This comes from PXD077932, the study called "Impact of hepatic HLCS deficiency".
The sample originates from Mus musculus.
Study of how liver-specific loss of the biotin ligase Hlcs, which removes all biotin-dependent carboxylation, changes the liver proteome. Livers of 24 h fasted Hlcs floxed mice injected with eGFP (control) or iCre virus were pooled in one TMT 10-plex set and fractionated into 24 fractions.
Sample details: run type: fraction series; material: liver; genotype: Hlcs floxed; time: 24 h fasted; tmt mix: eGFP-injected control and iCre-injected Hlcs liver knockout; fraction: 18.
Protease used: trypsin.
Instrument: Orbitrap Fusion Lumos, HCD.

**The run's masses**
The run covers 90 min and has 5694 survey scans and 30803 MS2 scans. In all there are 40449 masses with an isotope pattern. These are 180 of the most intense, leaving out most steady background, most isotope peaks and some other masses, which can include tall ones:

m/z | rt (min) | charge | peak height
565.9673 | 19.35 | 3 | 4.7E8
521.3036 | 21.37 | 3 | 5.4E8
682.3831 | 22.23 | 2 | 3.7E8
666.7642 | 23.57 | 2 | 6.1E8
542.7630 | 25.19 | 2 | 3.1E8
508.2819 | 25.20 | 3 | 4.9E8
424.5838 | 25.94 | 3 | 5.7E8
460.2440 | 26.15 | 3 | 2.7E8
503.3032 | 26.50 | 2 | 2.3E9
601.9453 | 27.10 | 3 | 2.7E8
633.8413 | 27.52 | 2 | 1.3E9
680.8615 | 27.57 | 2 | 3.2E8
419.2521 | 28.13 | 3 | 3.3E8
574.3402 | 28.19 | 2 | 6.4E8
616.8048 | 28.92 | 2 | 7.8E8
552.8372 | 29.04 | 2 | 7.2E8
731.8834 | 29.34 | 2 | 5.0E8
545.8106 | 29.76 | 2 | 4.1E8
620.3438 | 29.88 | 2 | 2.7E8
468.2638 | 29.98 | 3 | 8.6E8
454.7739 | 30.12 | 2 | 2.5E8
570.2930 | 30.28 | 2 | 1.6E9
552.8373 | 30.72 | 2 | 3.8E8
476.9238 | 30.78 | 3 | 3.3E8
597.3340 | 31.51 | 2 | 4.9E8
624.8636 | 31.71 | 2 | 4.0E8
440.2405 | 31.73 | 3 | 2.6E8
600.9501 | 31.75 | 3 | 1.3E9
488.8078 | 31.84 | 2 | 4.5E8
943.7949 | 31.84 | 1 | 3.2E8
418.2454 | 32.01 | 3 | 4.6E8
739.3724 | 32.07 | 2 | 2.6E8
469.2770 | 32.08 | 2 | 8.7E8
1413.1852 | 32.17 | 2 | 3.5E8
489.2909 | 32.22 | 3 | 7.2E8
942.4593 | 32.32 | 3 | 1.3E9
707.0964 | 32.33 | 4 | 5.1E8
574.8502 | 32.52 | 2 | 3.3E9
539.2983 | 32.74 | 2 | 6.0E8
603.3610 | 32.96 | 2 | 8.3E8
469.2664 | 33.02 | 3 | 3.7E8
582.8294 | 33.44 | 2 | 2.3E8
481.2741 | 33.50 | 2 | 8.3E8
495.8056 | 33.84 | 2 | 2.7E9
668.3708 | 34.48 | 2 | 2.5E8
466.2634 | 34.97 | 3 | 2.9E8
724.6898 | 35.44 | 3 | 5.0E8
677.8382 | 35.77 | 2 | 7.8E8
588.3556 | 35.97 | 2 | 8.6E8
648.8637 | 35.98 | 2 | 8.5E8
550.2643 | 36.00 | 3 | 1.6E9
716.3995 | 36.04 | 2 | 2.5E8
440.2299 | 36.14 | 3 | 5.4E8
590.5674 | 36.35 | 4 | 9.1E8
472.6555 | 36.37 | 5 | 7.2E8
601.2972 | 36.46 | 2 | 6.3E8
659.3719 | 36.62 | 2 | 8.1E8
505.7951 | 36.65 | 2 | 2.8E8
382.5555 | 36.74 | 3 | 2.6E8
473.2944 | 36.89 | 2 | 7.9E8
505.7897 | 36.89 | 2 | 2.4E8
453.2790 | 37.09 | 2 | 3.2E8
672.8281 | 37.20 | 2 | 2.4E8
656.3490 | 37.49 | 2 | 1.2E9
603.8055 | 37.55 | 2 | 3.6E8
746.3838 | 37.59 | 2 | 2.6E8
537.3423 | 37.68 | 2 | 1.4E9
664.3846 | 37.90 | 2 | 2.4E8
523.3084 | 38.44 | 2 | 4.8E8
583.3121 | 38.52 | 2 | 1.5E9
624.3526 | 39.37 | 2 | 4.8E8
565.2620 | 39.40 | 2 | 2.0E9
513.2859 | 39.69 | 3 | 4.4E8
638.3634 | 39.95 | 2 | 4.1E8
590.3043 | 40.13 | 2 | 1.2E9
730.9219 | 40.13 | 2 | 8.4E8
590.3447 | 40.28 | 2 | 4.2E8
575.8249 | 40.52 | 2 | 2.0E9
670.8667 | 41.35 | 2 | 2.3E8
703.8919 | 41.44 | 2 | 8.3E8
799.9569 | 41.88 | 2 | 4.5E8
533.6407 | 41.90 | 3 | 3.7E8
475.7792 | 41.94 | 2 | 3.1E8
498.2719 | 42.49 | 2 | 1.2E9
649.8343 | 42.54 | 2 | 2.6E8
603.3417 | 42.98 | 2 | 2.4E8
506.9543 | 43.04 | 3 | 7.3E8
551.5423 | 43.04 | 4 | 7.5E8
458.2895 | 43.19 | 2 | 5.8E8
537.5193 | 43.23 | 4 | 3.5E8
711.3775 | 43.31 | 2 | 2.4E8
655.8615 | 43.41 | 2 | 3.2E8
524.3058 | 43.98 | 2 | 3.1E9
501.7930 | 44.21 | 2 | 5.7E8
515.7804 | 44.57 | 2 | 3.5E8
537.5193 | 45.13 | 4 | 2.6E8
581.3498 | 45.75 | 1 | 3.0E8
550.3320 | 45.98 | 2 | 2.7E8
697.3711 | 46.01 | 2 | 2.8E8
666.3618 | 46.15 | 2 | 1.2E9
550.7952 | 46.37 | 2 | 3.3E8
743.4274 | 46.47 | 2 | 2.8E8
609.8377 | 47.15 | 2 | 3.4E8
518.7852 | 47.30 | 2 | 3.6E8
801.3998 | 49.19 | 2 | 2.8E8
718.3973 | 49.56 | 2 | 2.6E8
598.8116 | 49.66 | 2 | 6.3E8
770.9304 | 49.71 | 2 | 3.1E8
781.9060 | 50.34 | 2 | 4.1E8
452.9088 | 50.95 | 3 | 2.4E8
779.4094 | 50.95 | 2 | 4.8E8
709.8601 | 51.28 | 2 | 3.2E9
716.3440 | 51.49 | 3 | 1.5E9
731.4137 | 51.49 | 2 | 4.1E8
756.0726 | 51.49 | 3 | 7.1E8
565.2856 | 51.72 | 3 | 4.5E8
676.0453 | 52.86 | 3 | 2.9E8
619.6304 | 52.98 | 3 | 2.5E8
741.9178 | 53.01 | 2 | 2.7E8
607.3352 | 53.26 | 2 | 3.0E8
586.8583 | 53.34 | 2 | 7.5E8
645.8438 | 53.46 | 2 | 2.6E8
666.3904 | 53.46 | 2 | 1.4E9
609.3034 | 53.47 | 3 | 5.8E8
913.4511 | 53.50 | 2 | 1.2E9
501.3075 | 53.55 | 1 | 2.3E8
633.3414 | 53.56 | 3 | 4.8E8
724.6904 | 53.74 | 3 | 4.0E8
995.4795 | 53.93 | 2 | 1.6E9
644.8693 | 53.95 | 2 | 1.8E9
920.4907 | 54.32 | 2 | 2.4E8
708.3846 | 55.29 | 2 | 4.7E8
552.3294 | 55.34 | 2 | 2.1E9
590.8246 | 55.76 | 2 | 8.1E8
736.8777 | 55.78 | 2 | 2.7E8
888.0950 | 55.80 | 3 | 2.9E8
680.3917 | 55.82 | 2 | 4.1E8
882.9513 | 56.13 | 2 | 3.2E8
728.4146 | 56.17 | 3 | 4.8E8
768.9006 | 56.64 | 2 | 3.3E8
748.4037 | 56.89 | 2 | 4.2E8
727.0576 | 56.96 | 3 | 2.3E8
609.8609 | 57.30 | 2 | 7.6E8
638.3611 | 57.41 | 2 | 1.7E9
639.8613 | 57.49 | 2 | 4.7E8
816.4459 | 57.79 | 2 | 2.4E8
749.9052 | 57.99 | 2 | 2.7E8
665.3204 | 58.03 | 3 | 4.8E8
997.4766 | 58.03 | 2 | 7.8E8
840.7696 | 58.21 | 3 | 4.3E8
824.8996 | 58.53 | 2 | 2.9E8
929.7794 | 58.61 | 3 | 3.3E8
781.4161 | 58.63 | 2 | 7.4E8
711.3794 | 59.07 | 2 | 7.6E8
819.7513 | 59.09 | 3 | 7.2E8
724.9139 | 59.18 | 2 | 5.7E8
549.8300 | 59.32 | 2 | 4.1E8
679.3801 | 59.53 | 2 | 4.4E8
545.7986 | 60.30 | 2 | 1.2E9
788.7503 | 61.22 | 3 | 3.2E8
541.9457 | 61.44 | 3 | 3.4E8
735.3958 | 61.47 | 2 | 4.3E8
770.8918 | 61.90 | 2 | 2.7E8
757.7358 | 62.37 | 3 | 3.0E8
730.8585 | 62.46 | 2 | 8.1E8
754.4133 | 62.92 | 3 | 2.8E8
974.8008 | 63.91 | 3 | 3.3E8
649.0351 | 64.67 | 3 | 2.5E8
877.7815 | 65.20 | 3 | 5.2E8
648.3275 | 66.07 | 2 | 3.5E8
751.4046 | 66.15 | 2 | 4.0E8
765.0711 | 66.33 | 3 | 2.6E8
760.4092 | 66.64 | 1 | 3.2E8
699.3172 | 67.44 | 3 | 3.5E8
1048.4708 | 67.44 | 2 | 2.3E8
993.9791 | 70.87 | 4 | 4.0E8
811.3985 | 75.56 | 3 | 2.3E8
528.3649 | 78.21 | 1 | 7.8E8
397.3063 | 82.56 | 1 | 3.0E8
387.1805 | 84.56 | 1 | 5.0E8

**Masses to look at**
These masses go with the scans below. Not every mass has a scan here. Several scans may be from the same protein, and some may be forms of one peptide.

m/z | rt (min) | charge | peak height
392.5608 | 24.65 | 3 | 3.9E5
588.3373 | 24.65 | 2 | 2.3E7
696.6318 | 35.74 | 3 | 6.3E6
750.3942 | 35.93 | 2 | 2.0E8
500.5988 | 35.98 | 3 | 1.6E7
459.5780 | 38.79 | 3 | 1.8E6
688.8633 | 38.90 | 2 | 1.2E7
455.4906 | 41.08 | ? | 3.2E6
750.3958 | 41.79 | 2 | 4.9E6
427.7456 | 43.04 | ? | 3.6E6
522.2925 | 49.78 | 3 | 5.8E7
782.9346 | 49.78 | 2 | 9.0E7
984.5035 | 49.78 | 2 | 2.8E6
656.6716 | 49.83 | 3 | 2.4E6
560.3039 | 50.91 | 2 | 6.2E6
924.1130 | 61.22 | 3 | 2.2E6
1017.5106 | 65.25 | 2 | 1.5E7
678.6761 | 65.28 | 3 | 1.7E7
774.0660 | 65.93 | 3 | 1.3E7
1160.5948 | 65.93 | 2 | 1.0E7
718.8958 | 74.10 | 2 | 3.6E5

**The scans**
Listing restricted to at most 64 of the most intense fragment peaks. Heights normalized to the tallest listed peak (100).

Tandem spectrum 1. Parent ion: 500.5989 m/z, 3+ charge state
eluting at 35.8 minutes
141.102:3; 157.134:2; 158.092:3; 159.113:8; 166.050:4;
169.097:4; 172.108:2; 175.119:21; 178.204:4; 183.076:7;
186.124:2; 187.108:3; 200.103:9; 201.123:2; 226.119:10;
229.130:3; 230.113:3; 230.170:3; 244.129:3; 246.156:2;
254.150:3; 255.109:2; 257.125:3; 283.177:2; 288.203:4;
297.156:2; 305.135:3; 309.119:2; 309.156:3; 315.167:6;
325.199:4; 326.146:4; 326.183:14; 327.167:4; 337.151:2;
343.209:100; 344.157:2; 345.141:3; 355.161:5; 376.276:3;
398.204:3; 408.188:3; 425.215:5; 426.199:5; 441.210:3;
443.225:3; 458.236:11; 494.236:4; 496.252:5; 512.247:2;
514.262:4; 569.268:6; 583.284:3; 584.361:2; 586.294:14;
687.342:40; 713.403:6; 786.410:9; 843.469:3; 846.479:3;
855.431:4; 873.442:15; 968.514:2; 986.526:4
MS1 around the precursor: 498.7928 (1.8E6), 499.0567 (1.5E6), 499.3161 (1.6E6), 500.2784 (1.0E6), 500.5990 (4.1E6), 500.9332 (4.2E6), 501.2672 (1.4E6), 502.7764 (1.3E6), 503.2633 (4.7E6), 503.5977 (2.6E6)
Matches:
#1 AQGSVALSVTQDPAR (prob. 99%)
Fragment matches:
141.102:3 internal-PA-CO; 157.134:2 unknown; 158.092:3 y1-NH3; 159.113:8 internal-SV-CO; 166.050:4 unknown;
169.097:4 internal-PA; 172.108:2 y3++; 175.119:21 y1; 178.204:4 unknown; 183.076:7 b2-NH3;
186.124:2 unknown; 187.108:3 internal-SV; 200.103:9 b2; 201.123:2 internal-LS; 226.119:10 internal-GSV-H2O;
229.130:3 a3; 230.113:3 internal-TQ; 230.170:3 unknown; 244.129:3 internal-GSV; 246.156:2 y2;
254.150:3 unknown; 255.109:2 unknown; 257.125:3 b3; 283.177:2 unknown; 288.203:4 unknown;
297.156:2 unknown; 305.135:3 unknown; 309.119:2 unknown; 309.156:3 unknown; 315.167:6 internal-GSVA;
325.199:4 y3-H2O; 326.146:4 b4-H2O; 326.183:14 y3-NH3; 327.167:4 unknown; 337.151:2 unknown;
343.209:100 y3; 344.157:2 b4; 345.141:3 internal-TQD; 355.161:5 unknown; 376.276:3 unknown;
398.204:3 unknown; 408.188:3 unknown; 425.215:5 b5-H2O; 426.199:5 b5-NH3; 441.210:3 y4-NH3;
443.225:3 b5; 458.236:11 y4; 494.236:4 unknown; 496.252:5 b6-H2O; 512.247:2 unknown;
514.262:4 b6; 569.268:6 y5-NH3; 583.284:3 unknown; 584.361:2 unknown; 586.294:14 y5;
687.342:40 y6; 713.403:6 unknown; 786.410:9 y7; 843.469:3 unknown; 846.479:3 unknown;
855.431:4 y8-H2O; 873.442:15 y8; 968.514:2 y9-H2O; 986.526:4 y9

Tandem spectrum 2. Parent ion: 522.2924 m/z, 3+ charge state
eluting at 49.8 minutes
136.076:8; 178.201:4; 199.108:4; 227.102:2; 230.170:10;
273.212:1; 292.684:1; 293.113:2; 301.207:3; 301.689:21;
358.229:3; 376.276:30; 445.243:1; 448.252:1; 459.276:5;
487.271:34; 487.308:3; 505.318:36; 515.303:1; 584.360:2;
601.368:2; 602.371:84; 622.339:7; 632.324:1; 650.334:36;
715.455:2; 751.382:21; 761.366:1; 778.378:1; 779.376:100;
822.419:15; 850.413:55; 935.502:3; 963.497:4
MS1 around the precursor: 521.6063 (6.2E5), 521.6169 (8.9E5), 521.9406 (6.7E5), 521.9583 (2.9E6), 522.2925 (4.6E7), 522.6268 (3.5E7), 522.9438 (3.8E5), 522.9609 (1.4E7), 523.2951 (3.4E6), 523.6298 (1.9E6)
Matches:
#1 [TMT6plex]-AGEYEALPEK[TMT6plex] (prob. 99%)
Fragment matches:
136.076:8 Imm-Y; 178.201:4 unknown; 199.108:4 internal-PE-CO; 227.102:2 internal-PE; 230.170:10 cleaved tag;
273.212:1 a1; 292.684:1 y3-H2O++; 293.113:2 internal-EY; 301.207:3 b1; 301.689:21 y3++;
358.229:3 b2; 376.276:30 y1; 445.243:1 unknown; 448.252:1 unknown; 459.276:5 a3;
487.271:34 b3; 487.308:3 y2-H2O; 505.318:36 y2; 515.303:1 unknown; 584.360:2 y3-H2O;
601.368:2 unknown; 602.371:84 y3; 622.339:7 a4; 632.324:1 b4-H2O; 650.334:36 b4;
715.455:2 y4; 751.382:21 a5; 761.366:1 b5-H2O; 778.378:1 unknown; 779.376:100 b5;
822.419:15 a6; 850.413:55 b6; 935.502:3 a7; 963.497:4 b7

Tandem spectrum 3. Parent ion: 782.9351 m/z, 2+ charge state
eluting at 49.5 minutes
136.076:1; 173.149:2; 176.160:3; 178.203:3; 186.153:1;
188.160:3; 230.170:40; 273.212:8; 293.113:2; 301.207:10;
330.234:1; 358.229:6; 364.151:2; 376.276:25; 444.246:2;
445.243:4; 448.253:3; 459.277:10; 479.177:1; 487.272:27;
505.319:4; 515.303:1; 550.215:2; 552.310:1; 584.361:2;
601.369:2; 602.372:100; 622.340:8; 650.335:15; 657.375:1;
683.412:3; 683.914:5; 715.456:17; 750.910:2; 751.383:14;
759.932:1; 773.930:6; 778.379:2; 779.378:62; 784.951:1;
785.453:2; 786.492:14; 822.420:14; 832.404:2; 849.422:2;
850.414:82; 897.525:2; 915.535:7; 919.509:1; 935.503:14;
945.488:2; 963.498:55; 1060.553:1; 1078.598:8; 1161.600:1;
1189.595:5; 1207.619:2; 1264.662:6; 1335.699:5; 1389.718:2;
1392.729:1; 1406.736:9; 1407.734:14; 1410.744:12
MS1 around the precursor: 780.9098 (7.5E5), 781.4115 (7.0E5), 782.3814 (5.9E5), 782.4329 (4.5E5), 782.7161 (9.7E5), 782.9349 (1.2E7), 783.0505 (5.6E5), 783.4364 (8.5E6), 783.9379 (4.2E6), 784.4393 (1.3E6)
The same neutral mass as scan 2, in a different charge state and at about the same time. Recurring here: that scan's b4, b5, b6, b7, y1, y2, y3 and y4.
Matches:
#1 [TMT6plex]-AGEYEALPEK[TMT6plex] (prob. 99%)
Fragment matches:
136.076:1 Imm-Y; 173.149:2 unknown; 176.160:3 unknown; 178.203:3 unknown; 186.153:1 unknown;
188.160:3 unknown; 230.170:40 cleaved tag; 273.212:8 a1; 293.113:2 internal-EY; 301.207:10 b1;
330.234:1 a2; 358.229:6 b2; 364.151:2 internal-YEA; 376.276:25 y1; 444.246:2 unknown;
445.243:4 unknown; 448.253:3 unknown; 459.277:10 a3; 479.177:1 internal-GEYE; 487.272:27 b3;
505.319:4 y2; 515.303:1 unknown; 550.215:2 unknown; 552.310:1 unknown; 584.361:2 y3-H2O;
601.369:2 unknown; 602.372:100 y3; 622.340:8 a4; 650.335:15 b4; 657.375:1 unknown;
683.412:3 unknown; 683.914:5 unknown; 715.456:17 y4; 750.910:2 unknown; 751.383:14 a5;
759.932:1 unknown; 773.930:6 precursor-H2O++; 778.379:2 unknown; 779.378:62 b5; 784.951:1 unknown;
785.453:2 unknown; 786.492:14 y5; 822.420:14 a6; 832.404:2 b6-H2O; 849.422:2 unknown;
850.414:82 b6; 897.525:2 y6-H2O; 915.535:7 y6; 919.509:1 unknown; 935.503:14 a7;
945.488:2 b7-H2O; 963.498:55 b7; 1060.553:1 b8; 1078.598:8 y7; 1161.600:1 a9;
1189.595:5 b9; 1207.619:2 unknown; 1264.662:6 y9; 1335.699:5 unknown; 1389.718:2 unknown;
1392.729:1 unknown; 1406.736:9 unknown; 1407.734:14 unknown; 1410.744:12 unknown

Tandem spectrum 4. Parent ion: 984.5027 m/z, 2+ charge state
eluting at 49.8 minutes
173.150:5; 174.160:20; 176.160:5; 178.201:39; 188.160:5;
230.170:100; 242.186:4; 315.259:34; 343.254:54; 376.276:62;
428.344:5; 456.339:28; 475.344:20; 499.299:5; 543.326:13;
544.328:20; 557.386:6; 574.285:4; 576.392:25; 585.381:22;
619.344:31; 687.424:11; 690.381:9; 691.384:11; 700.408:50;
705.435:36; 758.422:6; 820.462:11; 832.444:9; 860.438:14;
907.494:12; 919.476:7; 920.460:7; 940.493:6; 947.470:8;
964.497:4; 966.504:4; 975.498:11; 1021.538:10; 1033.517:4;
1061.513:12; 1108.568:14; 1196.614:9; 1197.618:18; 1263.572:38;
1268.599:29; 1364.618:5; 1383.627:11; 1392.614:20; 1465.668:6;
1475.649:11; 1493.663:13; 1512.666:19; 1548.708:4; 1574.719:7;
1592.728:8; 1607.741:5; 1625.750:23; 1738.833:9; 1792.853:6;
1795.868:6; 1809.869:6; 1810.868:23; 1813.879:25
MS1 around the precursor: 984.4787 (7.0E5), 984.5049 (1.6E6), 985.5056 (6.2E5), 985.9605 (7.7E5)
Matches:
#1 [TMT6plex]-IIEDC[Carbamidomethyl]SNSDETVK[TMT6plex] (prob. 99%)
Fragment matches:
173.150:5 unknown; 174.160:20 unknown; 176.160:5 unknown; 178.201:39 unknown; 188.160:5 unknown;
230.170:100 cleaved tag; 242.186:4 unknown; 315.259:34 a1; 343.254:54 b1; 376.276:62 y1;
428.344:5 a2; 456.339:28 b2; 475.344:20 y2; 499.299:5 unknown; 543.326:13 unknown;
544.328:20 unknown; 557.386:6 a3; 574.285:4 unknown; 576.392:25 y3; 585.381:22 b3;
619.344:31 unknown; 687.424:11 y4-H2O; 690.381:9 unknown; 691.384:11 unknown; 700.408:50 b4;
705.435:36 y4; 758.422:6 unknown; 820.462:11 y5; 832.444:9 a5; 860.438:14 b5;
907.494:12 y6; 919.476:7 a6; 920.460:7 unknown; 940.493:6 unknown; 947.470:8 b6;
964.497:4 unknown; 966.504:4 unknown; 975.498:11 precursor-H2O++; 1021.538:10 y7; 1033.517:4 a7;
1061.513:12 b7; 1108.568:14 y8; 1196.614:9 unknown; 1197.618:18 unknown; 1263.572:38 b9;
1268.599:29 y9; 1364.618:5 a10; 1383.627:11 y10; 1392.614:20 b10; 1465.668:6 a11;
1475.649:11 b11-H2O; 1493.663:13 b11; 1512.666:19 y11; 1548.708:4 unknown; 1574.719:7 b12-H2O;
1592.728:8 b12; 1607.741:5 y12-H2O; 1625.750:23 y12; 1738.833:9 unknown; 1792.853:6 unknown;
1795.868:6 unknown; 1809.869:6 unknown; 1810.868:23 unknown; 1813.879:25 unknown

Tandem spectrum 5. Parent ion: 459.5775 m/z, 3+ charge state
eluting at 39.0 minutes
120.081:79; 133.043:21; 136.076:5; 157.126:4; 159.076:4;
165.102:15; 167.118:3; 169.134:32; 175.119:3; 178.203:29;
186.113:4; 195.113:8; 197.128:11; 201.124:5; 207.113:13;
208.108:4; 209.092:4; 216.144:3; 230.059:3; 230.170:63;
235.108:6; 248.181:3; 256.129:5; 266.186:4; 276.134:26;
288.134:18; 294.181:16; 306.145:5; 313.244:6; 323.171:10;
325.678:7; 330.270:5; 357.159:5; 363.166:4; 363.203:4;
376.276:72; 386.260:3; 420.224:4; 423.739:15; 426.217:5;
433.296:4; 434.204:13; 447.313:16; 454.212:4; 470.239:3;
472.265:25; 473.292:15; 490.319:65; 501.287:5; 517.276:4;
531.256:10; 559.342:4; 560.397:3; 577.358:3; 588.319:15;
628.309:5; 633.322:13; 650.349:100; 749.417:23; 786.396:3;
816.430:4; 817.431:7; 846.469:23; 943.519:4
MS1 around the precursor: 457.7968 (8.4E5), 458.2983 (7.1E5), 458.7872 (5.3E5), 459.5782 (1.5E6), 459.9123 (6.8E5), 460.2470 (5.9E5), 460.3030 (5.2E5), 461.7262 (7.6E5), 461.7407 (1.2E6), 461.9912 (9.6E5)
Matches:
#1 ASFQPPVC[Carbamidomethyl]NK[TMT6plex] (prob. 99%)
Fragment matches:
120.081:79 Imm-F; 133.043:21 Imm-C(cam); 136.076:5 unknown; 157.126:4 unknown; 159.076:4 b2;
165.102:15 unknown; 167.118:3 internal-PP-CO; 169.134:32 internal-PV-CO; 175.119:3 unknown; 178.203:29 unknown;
186.113:4 unknown; 195.113:8 internal-PP; 197.128:11 internal-PV; 201.124:5 unknown; 207.113:13 internal-SF-CO;
208.108:4 unknown; 209.092:4 unknown; 216.144:3 unknown; 230.059:3 unknown; 230.170:63 cleaved tag;
235.108:6 internal-SF; 248.181:3 unknown; 256.129:5 unknown; 266.186:4 unknown; 276.134:26 internal-FQ;
288.134:18 b3-H2O; 294.181:16 internal-PPV; 306.145:5 b3; 313.244:6 unknown; 323.171:10 internal-QPP;
325.678:7 y3++; 330.270:5 unknown; 357.159:5 internal-PVC[Carbamidomethyl]; 363.166:4 internal-SFQ; 363.203:4 unknown;
376.276:72 y1; 386.260:3 unknown; 420.224:4 unknown; 423.739:15 y5++; 426.217:5 unknown;
433.296:4 unknown; 434.204:13 b4; 447.313:16 unknown; 454.212:4 internal-PPVC[Carbamidomethyl]; 470.239:3 internal-FQPP;
472.265:25 y6++; 473.292:15 y2-NH3; 490.319:65 y2; 501.287:5 unknown; 517.276:4 unknown;
531.256:10 b5; 559.342:4 unknown; 560.397:3 unknown; 577.358:3 unknown; 588.319:15 unknown;
628.309:5 b6; 633.322:13 y3-NH3; 650.349:100 y3; 749.417:23 y4; 786.396:3 unknown;
816.430:4 unknown; 817.431:7 unknown; 846.469:23 y5; 943.519:4 y6

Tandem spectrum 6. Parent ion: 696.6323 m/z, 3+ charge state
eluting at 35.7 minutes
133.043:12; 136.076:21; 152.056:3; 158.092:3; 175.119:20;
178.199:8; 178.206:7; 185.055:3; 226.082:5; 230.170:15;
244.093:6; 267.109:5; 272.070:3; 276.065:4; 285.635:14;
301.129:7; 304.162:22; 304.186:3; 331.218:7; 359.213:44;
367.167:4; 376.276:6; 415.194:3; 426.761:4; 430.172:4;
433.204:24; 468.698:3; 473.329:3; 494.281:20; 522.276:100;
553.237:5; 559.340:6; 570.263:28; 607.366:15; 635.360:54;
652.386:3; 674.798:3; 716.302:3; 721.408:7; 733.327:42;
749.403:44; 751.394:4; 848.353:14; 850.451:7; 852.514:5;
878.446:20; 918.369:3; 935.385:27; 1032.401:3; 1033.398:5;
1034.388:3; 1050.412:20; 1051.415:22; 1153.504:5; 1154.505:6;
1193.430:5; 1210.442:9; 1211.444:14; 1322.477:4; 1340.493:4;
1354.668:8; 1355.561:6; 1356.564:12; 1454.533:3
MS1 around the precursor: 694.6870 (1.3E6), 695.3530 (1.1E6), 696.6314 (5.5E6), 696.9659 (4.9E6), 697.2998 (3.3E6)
Matches:
#1 [TMT6plex]-EYINEC[Carbamidomethyl]DSDYHEER (prob. 99%)
Fragment matches:
133.043:12 Imm-C(cam); 136.076:21 Imm-Y; 152.056:3 unknown; 158.092:3 y1-NH3; 175.119:20 y1;
178.199:8 unknown; 178.206:7 unknown; 185.055:3 unknown; 226.082:5 internal-NE-H2O; 230.170:15 cleaved tag;
244.093:6 internal-NE; 267.109:5 internal-HE; 272.070:3 unknown; 276.065:4 internal-C[Carbamidomethyl]D; 285.635:14 y4++;
301.129:7 internal-YH; 304.162:22 y2; 304.186:3 unknown; 331.218:7 a1; 359.213:44 b1;
367.167:4 y5++; 376.276:6 unknown; 415.194:3 y3-H2O; 426.761:4 unknown; 430.172:4 internal-YHE;
433.204:24 y3; 468.698:3 unknown; 473.329:3 unknown; 494.281:20 a2; 522.276:100 b2;
553.237:5 y4-NH3; 559.340:6 unknown; 570.263:28 y4; 607.366:15 a3; 635.360:54 b3;
652.386:3 unknown; 674.798:3 unknown; 716.302:3 y5-NH3; 721.408:7 a4; 733.327:42 y5;
749.403:44 b4; 751.394:4 unknown; 848.353:14 y6; 850.451:7 a5; 852.514:5 unknown;
878.446:20 b5; 918.369:3 unknown; 935.385:27 y7; 1032.401:3 y8-H2O; 1033.398:5 unknown;
1034.388:3 unknown; 1050.412:20 y8; 1051.415:22 y8 isotope; 1153.504:5 b7; 1154.505:6 b7 isotope;
1193.430:5 unknown; 1210.442:9 y9; 1211.444:14 unknown; 1322.477:4 unknown; 1340.493:4 unknown;
1354.668:8 unknown; 1355.561:6 b9; 1356.564:12 unknown; 1454.533:3 unknown

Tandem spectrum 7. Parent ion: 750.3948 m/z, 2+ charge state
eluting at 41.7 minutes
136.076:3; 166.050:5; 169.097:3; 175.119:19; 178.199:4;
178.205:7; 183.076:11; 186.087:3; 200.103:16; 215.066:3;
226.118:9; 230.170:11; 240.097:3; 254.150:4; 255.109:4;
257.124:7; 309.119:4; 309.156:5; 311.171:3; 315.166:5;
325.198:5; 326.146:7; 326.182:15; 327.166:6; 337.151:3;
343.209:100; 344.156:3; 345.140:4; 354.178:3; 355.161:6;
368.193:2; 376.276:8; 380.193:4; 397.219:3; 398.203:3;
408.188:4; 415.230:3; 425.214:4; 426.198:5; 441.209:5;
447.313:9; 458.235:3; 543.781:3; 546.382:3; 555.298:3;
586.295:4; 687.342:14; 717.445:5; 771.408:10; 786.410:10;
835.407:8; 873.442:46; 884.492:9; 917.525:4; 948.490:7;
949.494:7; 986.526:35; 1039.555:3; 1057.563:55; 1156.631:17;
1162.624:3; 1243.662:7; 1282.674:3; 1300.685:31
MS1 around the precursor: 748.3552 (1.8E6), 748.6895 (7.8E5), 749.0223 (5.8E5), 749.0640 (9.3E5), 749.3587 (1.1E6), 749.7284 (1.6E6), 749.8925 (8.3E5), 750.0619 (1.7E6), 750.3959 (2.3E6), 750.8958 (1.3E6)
The same neutral mass as scan 1, at another charge, but 6 min later. Shared peaks include scan 1's y1, y3, y4, y5, y6, y7, y8 and y9.
Matches:
#1 AQGSVALSVTQDPAR (prob. 99%)
Fragment matches:
136.076:3 unknown; 166.050:5 unknown; 169.097:3 internal-PA; 175.119:19 y1; 178.199:4 unknown;
178.205:7 unknown; 183.076:11 b2-NH3; 186.087:3 internal-QG; 200.103:16 b2; 215.066:3 unknown;
226.118:9 unknown; 230.170:11 unknown; 240.097:3 b3-NH3; 254.150:4 unknown; 255.109:4 unknown;
257.124:7 b3; 309.119:4 unknown; 309.156:5 unknown; 311.171:3 unknown; 315.166:5 internal-GSVA;
325.198:5 y3-H2O; 326.146:7 b4-H2O; 326.182:15 y3-NH3; 327.166:6 unknown; 337.151:3 unknown;
343.209:100 y3; 344.156:3 b4; 345.140:4 internal-TQD; 354.178:3 unknown; 355.161:6 unknown;
368.193:2 unknown; 376.276:8 unknown; 380.193:4 unknown; 397.219:3 unknown; 398.203:3 unknown;
408.188:4 unknown; 415.230:3 unknown; 425.214:4 b5-H2O; 426.198:5 b5-NH3; 441.209:5 y4-NH3;
447.313:9 unknown; 458.235:3 y4; 543.781:3 unknown; 546.382:3 unknown; 555.298:3 unknown;
586.295:4 y5; 687.342:14 y6; 717.445:5 unknown; 771.408:10 unknown; 786.410:10 y7;
835.407:8 unknown; 873.442:46 y8; 884.492:9 unknown; 917.525:4 unknown; 948.490:7 unknown;
949.494:7 unknown; 986.526:35 y9; 1039.555:3 y10-H2O; 1057.563:55 y10; 1156.631:17 y11;
1162.624:3 unknown; 1243.662:7 y12; 1282.674:3 y13-H2O; 1300.685:31 y13

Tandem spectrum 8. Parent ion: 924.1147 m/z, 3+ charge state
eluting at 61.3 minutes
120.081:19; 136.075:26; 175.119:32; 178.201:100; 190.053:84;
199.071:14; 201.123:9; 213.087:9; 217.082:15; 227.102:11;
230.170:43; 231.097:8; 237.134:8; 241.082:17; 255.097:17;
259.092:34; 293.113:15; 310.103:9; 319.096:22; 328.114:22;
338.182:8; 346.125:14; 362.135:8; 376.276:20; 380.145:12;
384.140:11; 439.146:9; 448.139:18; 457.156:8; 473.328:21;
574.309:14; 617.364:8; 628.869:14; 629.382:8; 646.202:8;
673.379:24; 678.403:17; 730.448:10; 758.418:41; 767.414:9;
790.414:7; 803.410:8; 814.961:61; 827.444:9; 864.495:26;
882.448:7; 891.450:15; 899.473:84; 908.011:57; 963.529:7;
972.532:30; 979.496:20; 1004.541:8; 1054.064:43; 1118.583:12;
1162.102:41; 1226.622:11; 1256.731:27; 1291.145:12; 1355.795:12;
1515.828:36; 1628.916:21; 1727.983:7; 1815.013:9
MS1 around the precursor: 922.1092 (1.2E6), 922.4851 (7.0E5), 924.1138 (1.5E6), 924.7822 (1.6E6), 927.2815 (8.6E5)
Matches:
#1 [Acetyl]-M[Oxidation]EESEYESVLC[Carbamidomethyl]VK[TMT6plex]PEVHVYR (prob. 99%)
Fragment matches:
120.081:19 unknown; 136.075:26 Imm-Y; 175.119:32 y1; 178.201:100 unknown; 190.053:84 b1;
199.071:14 internal-ES-H2O; 201.123:9 unknown; 213.087:9 unknown; 217.082:15 internal-ES; 227.102:11 internal-PE;
230.170:43 cleaved tag; 231.097:8 internal-EE-CO; 237.134:8 internal-VH; 241.082:17 internal-EE-H2O; 255.097:17 b2-CH4SO;
259.092:34 internal-EE; 293.113:15 internal-EY; 310.103:9 unknown; 319.096:22 b2; 328.114:22 internal-EES-H2O;
338.182:8 y2; 346.125:14 internal-EES; 362.135:8 internal-SEY-H2O; 376.276:20 unknown; 380.145:12 internal-SEY;
384.140:11 b3-CH4SO; 439.146:9 unknown; 448.139:18 b3; 457.156:8 unknown; 473.328:21 unknown;
574.309:14 y4; 617.364:8 internal-C[Carbamidomethyl]VK[TMT6plex]; 628.869:14 y8++; 629.382:8 unknown; 646.202:8 b5-H2O;
673.379:24 y5; 678.403:17 y9++; 730.448:10 internal-LC[Carbamidomethyl]VK[TMT6plex]; 758.418:41 y10++; 767.414:9 unknown;
790.414:7 unknown; 803.410:8 unknown; 814.961:61 y11++; 827.444:9 unknown; 864.495:26 y12++;
882.448:7 y7-NH3; 891.450:15 unknown; 899.473:84 y7; 908.011:57 y13++; 963.529:7 y14-H2O++;
972.532:30 y14++; 979.496:20 unknown; 1004.541:8 unknown; 1054.064:43 y15++; 1118.583:12 y16++;
1162.102:41 y17++; 1226.622:11 y18++; 1256.731:27 y8; 1291.145:12 y19++; 1355.795:12 y9;
1515.828:36 y10; 1628.916:21 y11; 1727.983:7 y12; 1815.013:9 y13

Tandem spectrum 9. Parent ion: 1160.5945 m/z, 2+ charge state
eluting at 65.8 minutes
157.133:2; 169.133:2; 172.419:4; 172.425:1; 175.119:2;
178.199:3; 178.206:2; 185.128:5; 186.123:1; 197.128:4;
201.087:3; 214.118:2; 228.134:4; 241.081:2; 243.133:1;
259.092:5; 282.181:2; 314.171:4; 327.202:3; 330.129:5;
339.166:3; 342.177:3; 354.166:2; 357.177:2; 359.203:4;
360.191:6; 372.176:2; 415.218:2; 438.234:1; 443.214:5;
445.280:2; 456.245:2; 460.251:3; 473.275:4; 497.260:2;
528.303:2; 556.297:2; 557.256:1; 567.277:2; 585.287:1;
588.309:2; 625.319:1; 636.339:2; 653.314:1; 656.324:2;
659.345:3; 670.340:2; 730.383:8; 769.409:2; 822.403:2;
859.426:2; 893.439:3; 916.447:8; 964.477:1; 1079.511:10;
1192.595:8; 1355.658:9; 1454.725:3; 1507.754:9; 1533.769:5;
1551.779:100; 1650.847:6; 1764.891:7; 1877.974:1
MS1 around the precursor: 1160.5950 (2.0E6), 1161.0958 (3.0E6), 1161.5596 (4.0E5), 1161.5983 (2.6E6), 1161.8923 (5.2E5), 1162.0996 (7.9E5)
Matches:
#1 LAEELNVPVYLYGEAAQTPSR (prob. 99%)
Fragment matches:
157.133:2 a2; 169.133:2 internal-VP-CO; 172.419:4 unknown; 172.425:1 unknown; 175.119:2 y1;
178.199:3 unknown; 178.206:2 unknown; 185.128:5 b2; 186.123:1 internal-NV-CO; 197.128:4 internal-VP;
201.087:3 internal-AE; 214.118:2 internal-NV; 228.134:4 internal-LN; 241.081:2 internal-EE-H2O; 243.133:1 internal-EL;
259.092:5 internal-EE; 282.181:2 unknown; 314.171:4 b3; 327.202:3 internal-LNV; 330.129:5 internal-AEE;
339.166:3 internal-ELN-H2O; 342.177:3 y3-NH3; 354.166:2 internal-EEL-H2O; 357.177:2 internal-ELN; 359.203:4 y3;
360.191:6 internal-PVY; 372.176:2 internal-EEL; 415.218:2 a4; 438.234:1 unknown; 443.214:5 b4;
445.280:2 unknown; 456.245:2 internal-ELNV; 460.251:3 y4; 473.275:4 internal-PVYL; 497.260:2 unknown;
528.303:2 a5; 556.297:2 b5; 557.256:1 unknown; 567.277:2 unknown; 585.287:1 unknown;
588.309:2 y5; 625.319:1 unknown; 636.339:2 internal-PVYLY; 653.314:1 b6-NH3; 656.324:2 unknown;
659.345:3 y6; 670.340:2 b6; 730.383:8 y7; 769.409:2 b7; 822.403:2 unknown;
859.426:2 y8; 893.439:3 unknown; 916.447:8 y9; 964.477:1 unknown; 1079.511:10 y10;
1192.595:8 y11; 1355.658:9 y12; 1454.725:3 y13; 1507.754:9 unknown; 1533.769:5 y14-H2O;
1551.779:100 y14; 1650.847:6 y15; 1764.891:7 y16; 1877.974:1 y17

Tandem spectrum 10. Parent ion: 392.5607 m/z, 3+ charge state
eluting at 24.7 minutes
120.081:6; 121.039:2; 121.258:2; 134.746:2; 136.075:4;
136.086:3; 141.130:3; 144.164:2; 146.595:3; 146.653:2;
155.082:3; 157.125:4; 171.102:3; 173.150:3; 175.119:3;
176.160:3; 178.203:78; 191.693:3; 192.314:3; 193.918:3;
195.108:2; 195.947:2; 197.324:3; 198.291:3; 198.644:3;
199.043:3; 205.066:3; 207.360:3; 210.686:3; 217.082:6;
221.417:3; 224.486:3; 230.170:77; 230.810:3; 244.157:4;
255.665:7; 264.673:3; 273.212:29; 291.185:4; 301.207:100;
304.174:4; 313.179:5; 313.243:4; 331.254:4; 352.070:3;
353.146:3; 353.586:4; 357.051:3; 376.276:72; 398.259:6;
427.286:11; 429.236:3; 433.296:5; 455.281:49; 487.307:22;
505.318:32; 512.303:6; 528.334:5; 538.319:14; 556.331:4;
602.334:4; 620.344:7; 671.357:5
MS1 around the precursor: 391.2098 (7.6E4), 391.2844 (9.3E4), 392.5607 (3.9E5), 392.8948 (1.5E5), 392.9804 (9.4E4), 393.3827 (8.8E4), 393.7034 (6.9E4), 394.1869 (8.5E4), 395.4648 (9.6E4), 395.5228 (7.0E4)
Matches:
#1 [TMT6plex]-APGTDEK[TMT6plex] (prob. 98%)
Fragment matches:
120.081:6 unknown; 121.039:2 unknown; 121.258:2 unknown; 134.746:2 unknown; 136.075:4 unknown;
136.086:3 unknown; 141.130:3 unknown; 144.164:2 unknown; 146.595:3 unknown; 146.653:2 unknown;
155.082:3 internal-PG; 157.125:4 unknown; 171.102:3 unknown; 173.150:3 unknown; 175.119:3 unknown;
176.160:3 unknown; 178.203:78 unknown; 191.693:3 unknown; 192.314:3 unknown; 193.918:3 unknown;
195.108:2 unknown; 195.947:2 unknown; 197.324:3 unknown; 198.291:3 unknown; 198.644:3 unknown;
199.043:3 unknown; 205.066:3 unknown; 207.360:3 unknown; 210.686:3 unknown; 217.082:6 internal-TD;
221.417:3 unknown; 224.486:3 unknown; 230.170:77 cleaved tag; 230.810:3 unknown; 244.157:4 y2-H2O++;
255.665:7 unknown; 264.673:3 unknown; 273.212:29 a1; 291.185:4 unknown; 301.207:100 b1;
304.174:4 unknown; 313.179:5 unknown; 313.243:4 unknown; 331.254:4 unknown; 352.070:3 unknown;
353.146:3 unknown; 353.586:4 unknown; 357.051:3 unknown; 376.276:72 y1; 398.259:6 b2;
427.286:11 a3; 429.236:3 y6-H2O++; 433.296:5 unknown; 455.281:49 b3; 487.307:22 y2-H2O;
505.318:32 y2; 512.303:6 unknown; 528.334:5 a4; 538.319:14 b4-H2O; 556.331:4 b4;
602.334:4 y3-H2O; 620.344:7 y3; 671.357:5 b5

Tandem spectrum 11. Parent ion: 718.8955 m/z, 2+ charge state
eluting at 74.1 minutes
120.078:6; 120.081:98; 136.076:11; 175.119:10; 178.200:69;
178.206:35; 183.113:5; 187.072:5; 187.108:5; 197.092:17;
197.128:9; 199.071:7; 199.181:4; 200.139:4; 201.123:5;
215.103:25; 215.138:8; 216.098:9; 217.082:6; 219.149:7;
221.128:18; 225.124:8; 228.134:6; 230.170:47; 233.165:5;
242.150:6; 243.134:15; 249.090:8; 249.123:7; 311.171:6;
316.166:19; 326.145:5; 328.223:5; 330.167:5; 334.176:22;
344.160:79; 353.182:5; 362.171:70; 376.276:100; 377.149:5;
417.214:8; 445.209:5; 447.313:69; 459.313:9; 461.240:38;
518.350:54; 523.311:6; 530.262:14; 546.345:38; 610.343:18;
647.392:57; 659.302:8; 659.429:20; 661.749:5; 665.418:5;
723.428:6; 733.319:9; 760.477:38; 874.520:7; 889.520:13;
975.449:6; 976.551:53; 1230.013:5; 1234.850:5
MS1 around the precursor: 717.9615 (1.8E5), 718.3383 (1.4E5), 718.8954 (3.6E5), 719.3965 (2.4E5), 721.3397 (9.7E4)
Matches:
#1 [Acetyl]-ATFVSELEAAK[TMT6plex] (prob. 99%)
Fragment matches:
120.078:6 unknown; 120.081:98 Imm-F; 136.076:11 unknown; 175.119:10 unknown; 178.200:69 unknown;
178.206:35 unknown; 183.113:5 unknown; 187.072:5 unknown; 187.108:5 a2; 197.092:17 b2-H2O;
197.128:9 unknown; 199.071:7 internal-SE-H2O; 199.181:4 unknown; 200.139:4 unknown; 201.123:5 unknown;
215.103:25 b2; 215.138:8 internal-EL-CO; 216.098:9 unknown; 217.082:6 internal-SE; 219.149:7 unknown;
221.128:18 internal-TF-CO; 225.124:8 internal-EL-H2O; 228.134:6 unknown; 230.170:47 cleaved tag; 233.165:5 unknown;
242.150:6 unknown; 243.134:15 internal-EL; 249.090:8 unknown; 249.123:7 internal-TF; 311.171:6 unknown;
316.166:19 unknown; 326.145:5 unknown; 328.223:5 unknown; 330.167:5 internal-SEL; 334.176:22 a3;
344.160:79 b3-H2O; 353.182:5 unknown; 362.171:70 b3; 376.276:100 y1; 377.149:5 unknown;
417.214:8 unknown; 445.209:5 unknown; 447.313:69 y2; 459.313:9 unknown; 461.240:38 b4;
518.350:54 y3; 523.311:6 unknown; 530.262:14 b5-H2O; 546.345:38 unknown; 610.343:18 unknown;
647.392:57 y4; 659.302:8 b6-H2O; 659.429:20 unknown; 661.749:5 unknown; 665.418:5 unknown;
723.428:6 unknown; 733.319:9 unknown; 760.477:38 y5; 874.520:7 unknown; 889.520:13 y6;
975.449:6 unknown; 976.551:53 y7; 1230.013:5 unknown; 1234.850:5 unknown

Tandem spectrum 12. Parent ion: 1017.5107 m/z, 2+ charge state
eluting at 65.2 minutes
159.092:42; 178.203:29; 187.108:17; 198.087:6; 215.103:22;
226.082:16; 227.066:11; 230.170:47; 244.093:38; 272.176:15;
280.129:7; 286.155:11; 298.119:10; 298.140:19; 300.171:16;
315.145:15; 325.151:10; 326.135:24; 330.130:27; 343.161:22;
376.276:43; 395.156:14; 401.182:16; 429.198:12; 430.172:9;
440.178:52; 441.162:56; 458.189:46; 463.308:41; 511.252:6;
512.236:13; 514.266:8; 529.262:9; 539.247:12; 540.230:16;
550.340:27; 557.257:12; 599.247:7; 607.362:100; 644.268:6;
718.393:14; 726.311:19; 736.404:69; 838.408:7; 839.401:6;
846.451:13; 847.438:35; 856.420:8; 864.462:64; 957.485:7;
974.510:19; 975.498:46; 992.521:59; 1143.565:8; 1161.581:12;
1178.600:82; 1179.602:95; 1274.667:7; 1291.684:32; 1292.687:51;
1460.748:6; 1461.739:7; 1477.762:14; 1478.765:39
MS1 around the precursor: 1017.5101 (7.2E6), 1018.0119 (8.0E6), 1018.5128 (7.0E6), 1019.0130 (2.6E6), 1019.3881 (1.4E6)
Matches:
#1 QDVDVWLWQQEGSSK[TMT6plex] (prob. 99%)
Fragment matches:
159.092:42 Imm-W; 178.203:29 unknown; 187.108:17 internal-DV-CO; 198.087:6 unknown; 215.103:22 internal-DV;
226.082:16 b2-H2O; 227.066:11 b2-NH3; 230.170:47 cleaved tag; 244.093:38 b2; 272.176:15 internal-WL-CO;
280.129:7 unknown; 286.155:11 internal-VW; 298.119:10 unknown; 298.140:19 unknown; 300.171:16 internal-WL;
315.145:15 internal-WQ; 325.151:10 b3-H2O; 326.135:24 b3-NH3; 330.130:27 internal-DVD; 343.161:22 b3;
376.276:43 y1; 395.156:14 unknown; 401.182:16 internal-DVW; 429.198:12 internal-DVDV; 430.172:9 unknown;
440.178:52 b4-H2O; 441.162:56 b4-NH3; 458.189:46 b4; 463.308:41 y2; 511.252:6 unknown;
512.236:13 unknown; 514.266:8 internal-DVWL; 529.262:9 a5; 539.247:12 b5-H2O; 540.230:16 b5-NH3;
550.340:27 y3; 557.257:12 b5; 599.247:7 unknown; 607.362:100 y4; 644.268:6 unknown;
718.393:14 y5-H2O; 726.311:19 b6-NH3; 736.404:69 y5; 838.408:7 b7-H2O; 839.401:6 b7-NH3;
846.451:13 y6-H2O; 847.438:35 y6-NH3; 856.420:8 b7; 864.462:64 y6; 957.485:7 unknown;
974.510:19 y7-H2O; 975.498:46 y7-NH3; 992.521:59 y7; 1143.565:8 unknown; 1161.581:12 y8-NH3;
1178.600:82 y8; 1179.602:95 y8 isotope; 1274.667:7 y9-NH3; 1291.684:32 y9; 1292.687:51 y9 isotope;
1460.748:6 y10-NH3; 1461.739:7 y10-NH3 isotope; 1477.762:14 y10; 1478.765:39 unknown

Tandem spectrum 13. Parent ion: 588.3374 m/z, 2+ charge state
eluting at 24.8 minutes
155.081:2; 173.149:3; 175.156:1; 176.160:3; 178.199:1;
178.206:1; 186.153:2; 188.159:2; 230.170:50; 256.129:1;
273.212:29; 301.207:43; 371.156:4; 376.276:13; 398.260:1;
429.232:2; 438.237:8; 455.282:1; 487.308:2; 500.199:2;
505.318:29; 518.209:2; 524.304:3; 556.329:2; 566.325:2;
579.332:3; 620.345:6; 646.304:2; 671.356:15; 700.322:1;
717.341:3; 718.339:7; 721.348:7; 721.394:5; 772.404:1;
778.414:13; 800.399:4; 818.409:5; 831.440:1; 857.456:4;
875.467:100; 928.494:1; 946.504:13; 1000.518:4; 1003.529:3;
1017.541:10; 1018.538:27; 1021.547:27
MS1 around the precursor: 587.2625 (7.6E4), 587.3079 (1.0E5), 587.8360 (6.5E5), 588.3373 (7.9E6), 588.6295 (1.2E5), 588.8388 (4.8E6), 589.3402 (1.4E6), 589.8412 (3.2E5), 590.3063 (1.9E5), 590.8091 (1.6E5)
The same neutral mass as scan 10, in a different charge state and at about the same time. Recurring here: that scan's b1, b2, b3, b4, b5, y1, y2 and y3.
Matches:
#1 [TMT6plex]-APGTDEK[TMT6plex] (prob. 99%)
Fragment matches:
155.081:2 internal-PG; 173.149:3 unknown; 175.156:1 unknown; 176.160:3 unknown; 178.199:1 unknown;
178.206:1 unknown; 186.153:2 unknown; 188.159:2 unknown; 230.170:50 cleaved tag; 256.129:1 internal-PGT;
273.212:29 a1; 301.207:43 b1; 371.156:4 internal-PGTD; 376.276:13 y1; 398.260:1 b2;
429.232:2 y6-H2O++; 438.237:8 y6++; 455.282:1 b3; 487.308:2 y2-H2O; 500.199:2 internal-PGTDE;
505.318:29 y2; 518.209:2 unknown; 524.304:3 unknown; 556.329:2 b4; 566.325:2 unknown;
579.332:3 precursor-H2O++; 620.345:6 y3; 646.304:2 unknown; 671.356:15 b5; 700.322:1 unknown;
717.341:3 unknown; 718.339:7 unknown; 721.348:7 unknown; 721.394:5 y4; 772.404:1 a6;
778.414:13 y5; 800.399:4 b6; 818.409:5 unknown; 831.440:1 unknown; 857.456:4 y6-H2O;
875.467:100 y6; 928.494:1 unknown; 946.504:13 unknown; 1000.518:4 unknown; 1003.529:3 unknown;
1017.541:10 unknown; 1018.538:27 unknown; 1021.547:27 unknown

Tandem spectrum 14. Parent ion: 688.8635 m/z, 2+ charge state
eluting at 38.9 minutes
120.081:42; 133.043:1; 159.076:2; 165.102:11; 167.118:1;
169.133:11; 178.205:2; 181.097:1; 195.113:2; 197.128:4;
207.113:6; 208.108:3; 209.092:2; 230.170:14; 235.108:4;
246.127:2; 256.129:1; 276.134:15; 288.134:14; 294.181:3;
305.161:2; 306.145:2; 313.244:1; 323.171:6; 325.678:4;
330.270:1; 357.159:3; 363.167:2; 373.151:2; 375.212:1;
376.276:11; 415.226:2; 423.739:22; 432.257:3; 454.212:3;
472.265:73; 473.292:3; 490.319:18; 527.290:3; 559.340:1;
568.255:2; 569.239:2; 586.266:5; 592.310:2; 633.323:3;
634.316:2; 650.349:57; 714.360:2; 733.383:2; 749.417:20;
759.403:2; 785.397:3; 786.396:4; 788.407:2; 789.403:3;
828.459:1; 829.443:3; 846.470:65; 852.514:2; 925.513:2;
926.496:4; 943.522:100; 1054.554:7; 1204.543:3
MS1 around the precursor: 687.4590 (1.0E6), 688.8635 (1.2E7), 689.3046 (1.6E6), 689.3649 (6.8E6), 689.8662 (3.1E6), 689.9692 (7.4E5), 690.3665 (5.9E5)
Same neutral mass as scan 5, at another charge and at about the same time. The peaks in common include scan 5's y1, y2, y3, y4, y5, y5++, y6 and y6++.
Matches:
#1 ASFQPPVC[Carbamidomethyl]NK[TMT6plex] (prob. 99%)
Fragment matches:
120.081:42 Imm-F; 133.043:1 Imm-C(cam); 159.076:2 b2; 165.102:11 unknown; 167.118:1 internal-PP-CO;
169.133:11 internal-PV-CO; 178.205:2 unknown; 181.097:1 unknown; 195.113:2 internal-PP; 197.128:4 internal-PV;
207.113:6 internal-SF-CO; 208.108:3 unknown; 209.092:2 unknown; 230.170:14 cleaved tag; 235.108:4 internal-SF;
246.127:2 unknown; 256.129:1 unknown; 276.134:15 internal-FQ; 288.134:14 b3-H2O; 294.181:3 internal-PPV;
305.161:2 unknown; 306.145:2 b3; 313.244:1 unknown; 323.171:6 internal-QPP; 325.678:4 unknown;
330.270:1 unknown; 357.159:3 internal-PVC[Carbamidomethyl]; 363.167:2 internal-SFQ; 373.151:2 unknown; 375.212:1 unknown;
376.276:11 y1; 415.226:2 y5-NH3++; 423.739:22 y5++; 432.257:3 unknown; 454.212:3 internal-PPVC[Carbamidomethyl];
472.265:73 y6++; 473.292:3 y2-NH3; 490.319:18 y2; 527.290:3 unknown; 559.340:1 unknown;
568.255:2 internal-PPVC[Carbamidomethyl]N; 569.239:2 unknown; 586.266:5 unknown; 592.310:2 unknown; 633.323:3 y3-NH3;
634.316:2 unknown; 650.349:57 y3; 714.360:2 unknown; 733.383:2 unknown; 749.417:20 y4;
759.403:2 unknown; 785.397:3 unknown; 786.396:4 unknown; 788.407:2 unknown; 789.403:3 unknown;
828.459:1 unknown; 829.443:3 y5-NH3; 846.470:65 y5; 852.514:2 unknown; 925.513:2 unknown;
926.496:4 y6-NH3; 943.522:100 y6; 1054.554:7 y7-NH3; 1204.543:3 unknown

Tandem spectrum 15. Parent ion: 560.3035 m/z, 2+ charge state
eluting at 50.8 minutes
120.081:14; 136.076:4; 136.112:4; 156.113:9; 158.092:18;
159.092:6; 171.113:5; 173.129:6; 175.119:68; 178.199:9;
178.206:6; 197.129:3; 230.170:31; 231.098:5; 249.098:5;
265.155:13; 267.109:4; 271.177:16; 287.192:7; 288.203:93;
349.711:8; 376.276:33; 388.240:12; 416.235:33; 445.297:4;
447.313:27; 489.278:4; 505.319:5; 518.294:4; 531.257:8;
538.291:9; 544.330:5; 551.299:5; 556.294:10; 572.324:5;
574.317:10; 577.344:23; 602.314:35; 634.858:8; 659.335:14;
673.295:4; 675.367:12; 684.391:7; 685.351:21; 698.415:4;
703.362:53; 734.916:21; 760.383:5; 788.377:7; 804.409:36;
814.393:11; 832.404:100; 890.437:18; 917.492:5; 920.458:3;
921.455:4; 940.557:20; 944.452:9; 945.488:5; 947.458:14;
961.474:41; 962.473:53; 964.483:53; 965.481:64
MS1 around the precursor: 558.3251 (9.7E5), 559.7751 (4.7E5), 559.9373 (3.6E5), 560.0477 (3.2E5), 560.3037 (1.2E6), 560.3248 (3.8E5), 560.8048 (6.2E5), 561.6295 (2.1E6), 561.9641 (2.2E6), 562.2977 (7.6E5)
Matches:
#1 [TMT6plex]-GEWTELR (prob. 99%)
Fragment matches:
120.081:14 unknown; 136.076:4 unknown; 136.112:4 unknown; 156.113:9 unknown; 158.092:18 y1-NH3;
159.092:6 Imm-W; 171.113:5 unknown; 173.129:6 unknown; 175.119:68 y1; 178.199:9 unknown;
178.206:6 unknown; 197.129:3 unknown; 230.170:31 cleaved tag; 231.098:5 internal-TE; 249.098:5 unknown;
265.155:13 unknown; 267.109:4 unknown; 271.177:16 y2-NH3; 287.192:7 b1; 288.203:93 y2;
349.711:8 unknown; 376.276:33 unknown; 388.240:12 a2; 416.235:33 b2; 445.297:4 unknown;
447.313:27 unknown; 489.278:4 unknown; 505.319:5 unknown; 518.294:4 y4; 531.257:8 unknown;
538.291:9 unknown; 544.330:5 unknown; 551.299:5 precursor-H2O++; 556.294:10 unknown; 572.324:5 unknown;
574.317:10 a3; 577.344:23 unknown; 602.314:35 b3; 634.858:8 unknown; 659.335:14 unknown;
673.295:4 unknown; 675.367:12 a4; 684.391:7 unknown; 685.351:21 b4-H2O; 698.415:4 unknown;
703.362:53 b4; 734.916:21 unknown; 760.383:5 unknown; 788.377:7 unknown; 804.409:36 a5;
814.393:11 b5-H2O; 832.404:100 b5; 890.437:18 unknown; 917.492:5 a6; 920.458:3 unknown;
921.455:4 unknown; 940.557:20 unknown; 944.452:9 unknown; 945.488:5 b6; 947.458:14 unknown;
961.474:41 unknown; 962.473:53 unknown; 964.483:53 unknown; 965.481:64 unknown

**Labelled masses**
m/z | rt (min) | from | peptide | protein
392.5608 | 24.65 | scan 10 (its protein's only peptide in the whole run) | [TMT6plex]-APGTDEK[TMT6plex] | Slc39a14 (rests on one peptide)
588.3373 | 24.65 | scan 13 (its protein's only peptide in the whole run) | [TMT6plex]-APGTDEK[TMT6plex] | Slc39a14 (rests on one peptide)
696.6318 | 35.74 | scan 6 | [TMT6plex]-EYINEC[Carbamidomethyl]DSDYHEER | Usp9x
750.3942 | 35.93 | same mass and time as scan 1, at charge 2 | AQGSVALSVTQDPAR | Haao
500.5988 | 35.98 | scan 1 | AQGSVALSVTQDPAR | Haao
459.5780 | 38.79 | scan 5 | ASFQPPVC[Carbamidomethyl]NK[TMT6plex] | Haao
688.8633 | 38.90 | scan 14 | ASFQPPVC[Carbamidomethyl]NK[TMT6plex] | Haao
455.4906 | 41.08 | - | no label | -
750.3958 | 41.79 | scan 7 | AQGSVALSVTQDPAR | Haao
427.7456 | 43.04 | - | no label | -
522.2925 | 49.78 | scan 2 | [TMT6plex]-AGEYEALPEK[TMT6plex] | Ftcd
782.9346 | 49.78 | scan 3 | [TMT6plex]-AGEYEALPEK[TMT6plex] | Ftcd
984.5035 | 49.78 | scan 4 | [TMT6plex]-IIEDC[Carbamidomethyl]SNSDETVK[TMT6plex] | Usp9x
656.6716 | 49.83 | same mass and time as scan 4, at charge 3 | [TMT6plex]-IIEDC[Carbamidomethyl]SNSDETVK[TMT6plex] | Usp9x
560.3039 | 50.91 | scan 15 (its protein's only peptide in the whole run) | [TMT6plex]-GEWTELR | Pithd1 (rests on one peptide)
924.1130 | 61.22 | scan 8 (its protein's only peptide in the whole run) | [Acetyl]-M[Oxidation]EESEYESVLC[Carbamidomethyl]VK[TMT6plex]PEVHVYR | Necap2 (rests on one peptide)
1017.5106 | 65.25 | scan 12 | QDVDVWLWQQEGSSK[TMT6plex] | Haao
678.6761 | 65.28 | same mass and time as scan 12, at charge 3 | QDVDVWLWQQEGSSK[TMT6plex] | Haao
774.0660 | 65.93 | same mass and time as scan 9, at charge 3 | LAEELNVPVYLYGEAAQTPSR | Ftcd
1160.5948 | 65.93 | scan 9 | LAEELNVPVYLYGEAAQTPSR | Ftcd
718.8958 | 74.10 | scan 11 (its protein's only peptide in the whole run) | [Acetyl]-ATFVSELEAAK[TMT6plex] | Tada1 (rests on one peptide)

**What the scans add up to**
- Scans 1, 5, 7, 12 and 14: 3 peptides of 3-hydroxyanthranilate 3,4-dioxygenase (Haao, Q78JT3). These scans cover residues 16-25, 224-238 and 267-281 of its 286 residues.
- Scans 2, 3 and 9: 2 peptides of Formimidoyltransferase-cyclodeaminase (Ftcd, Q91XD4). These scans cover residues 115-135 and 143-152 of its 541 residues.
- Scans 4 and 6: 2 peptides of Ubiquitin carboxyl-terminal hydrolase 9X (Usp9x, P70398). These scans cover residues 859-872 and 2289-2301 of its 2559 residues.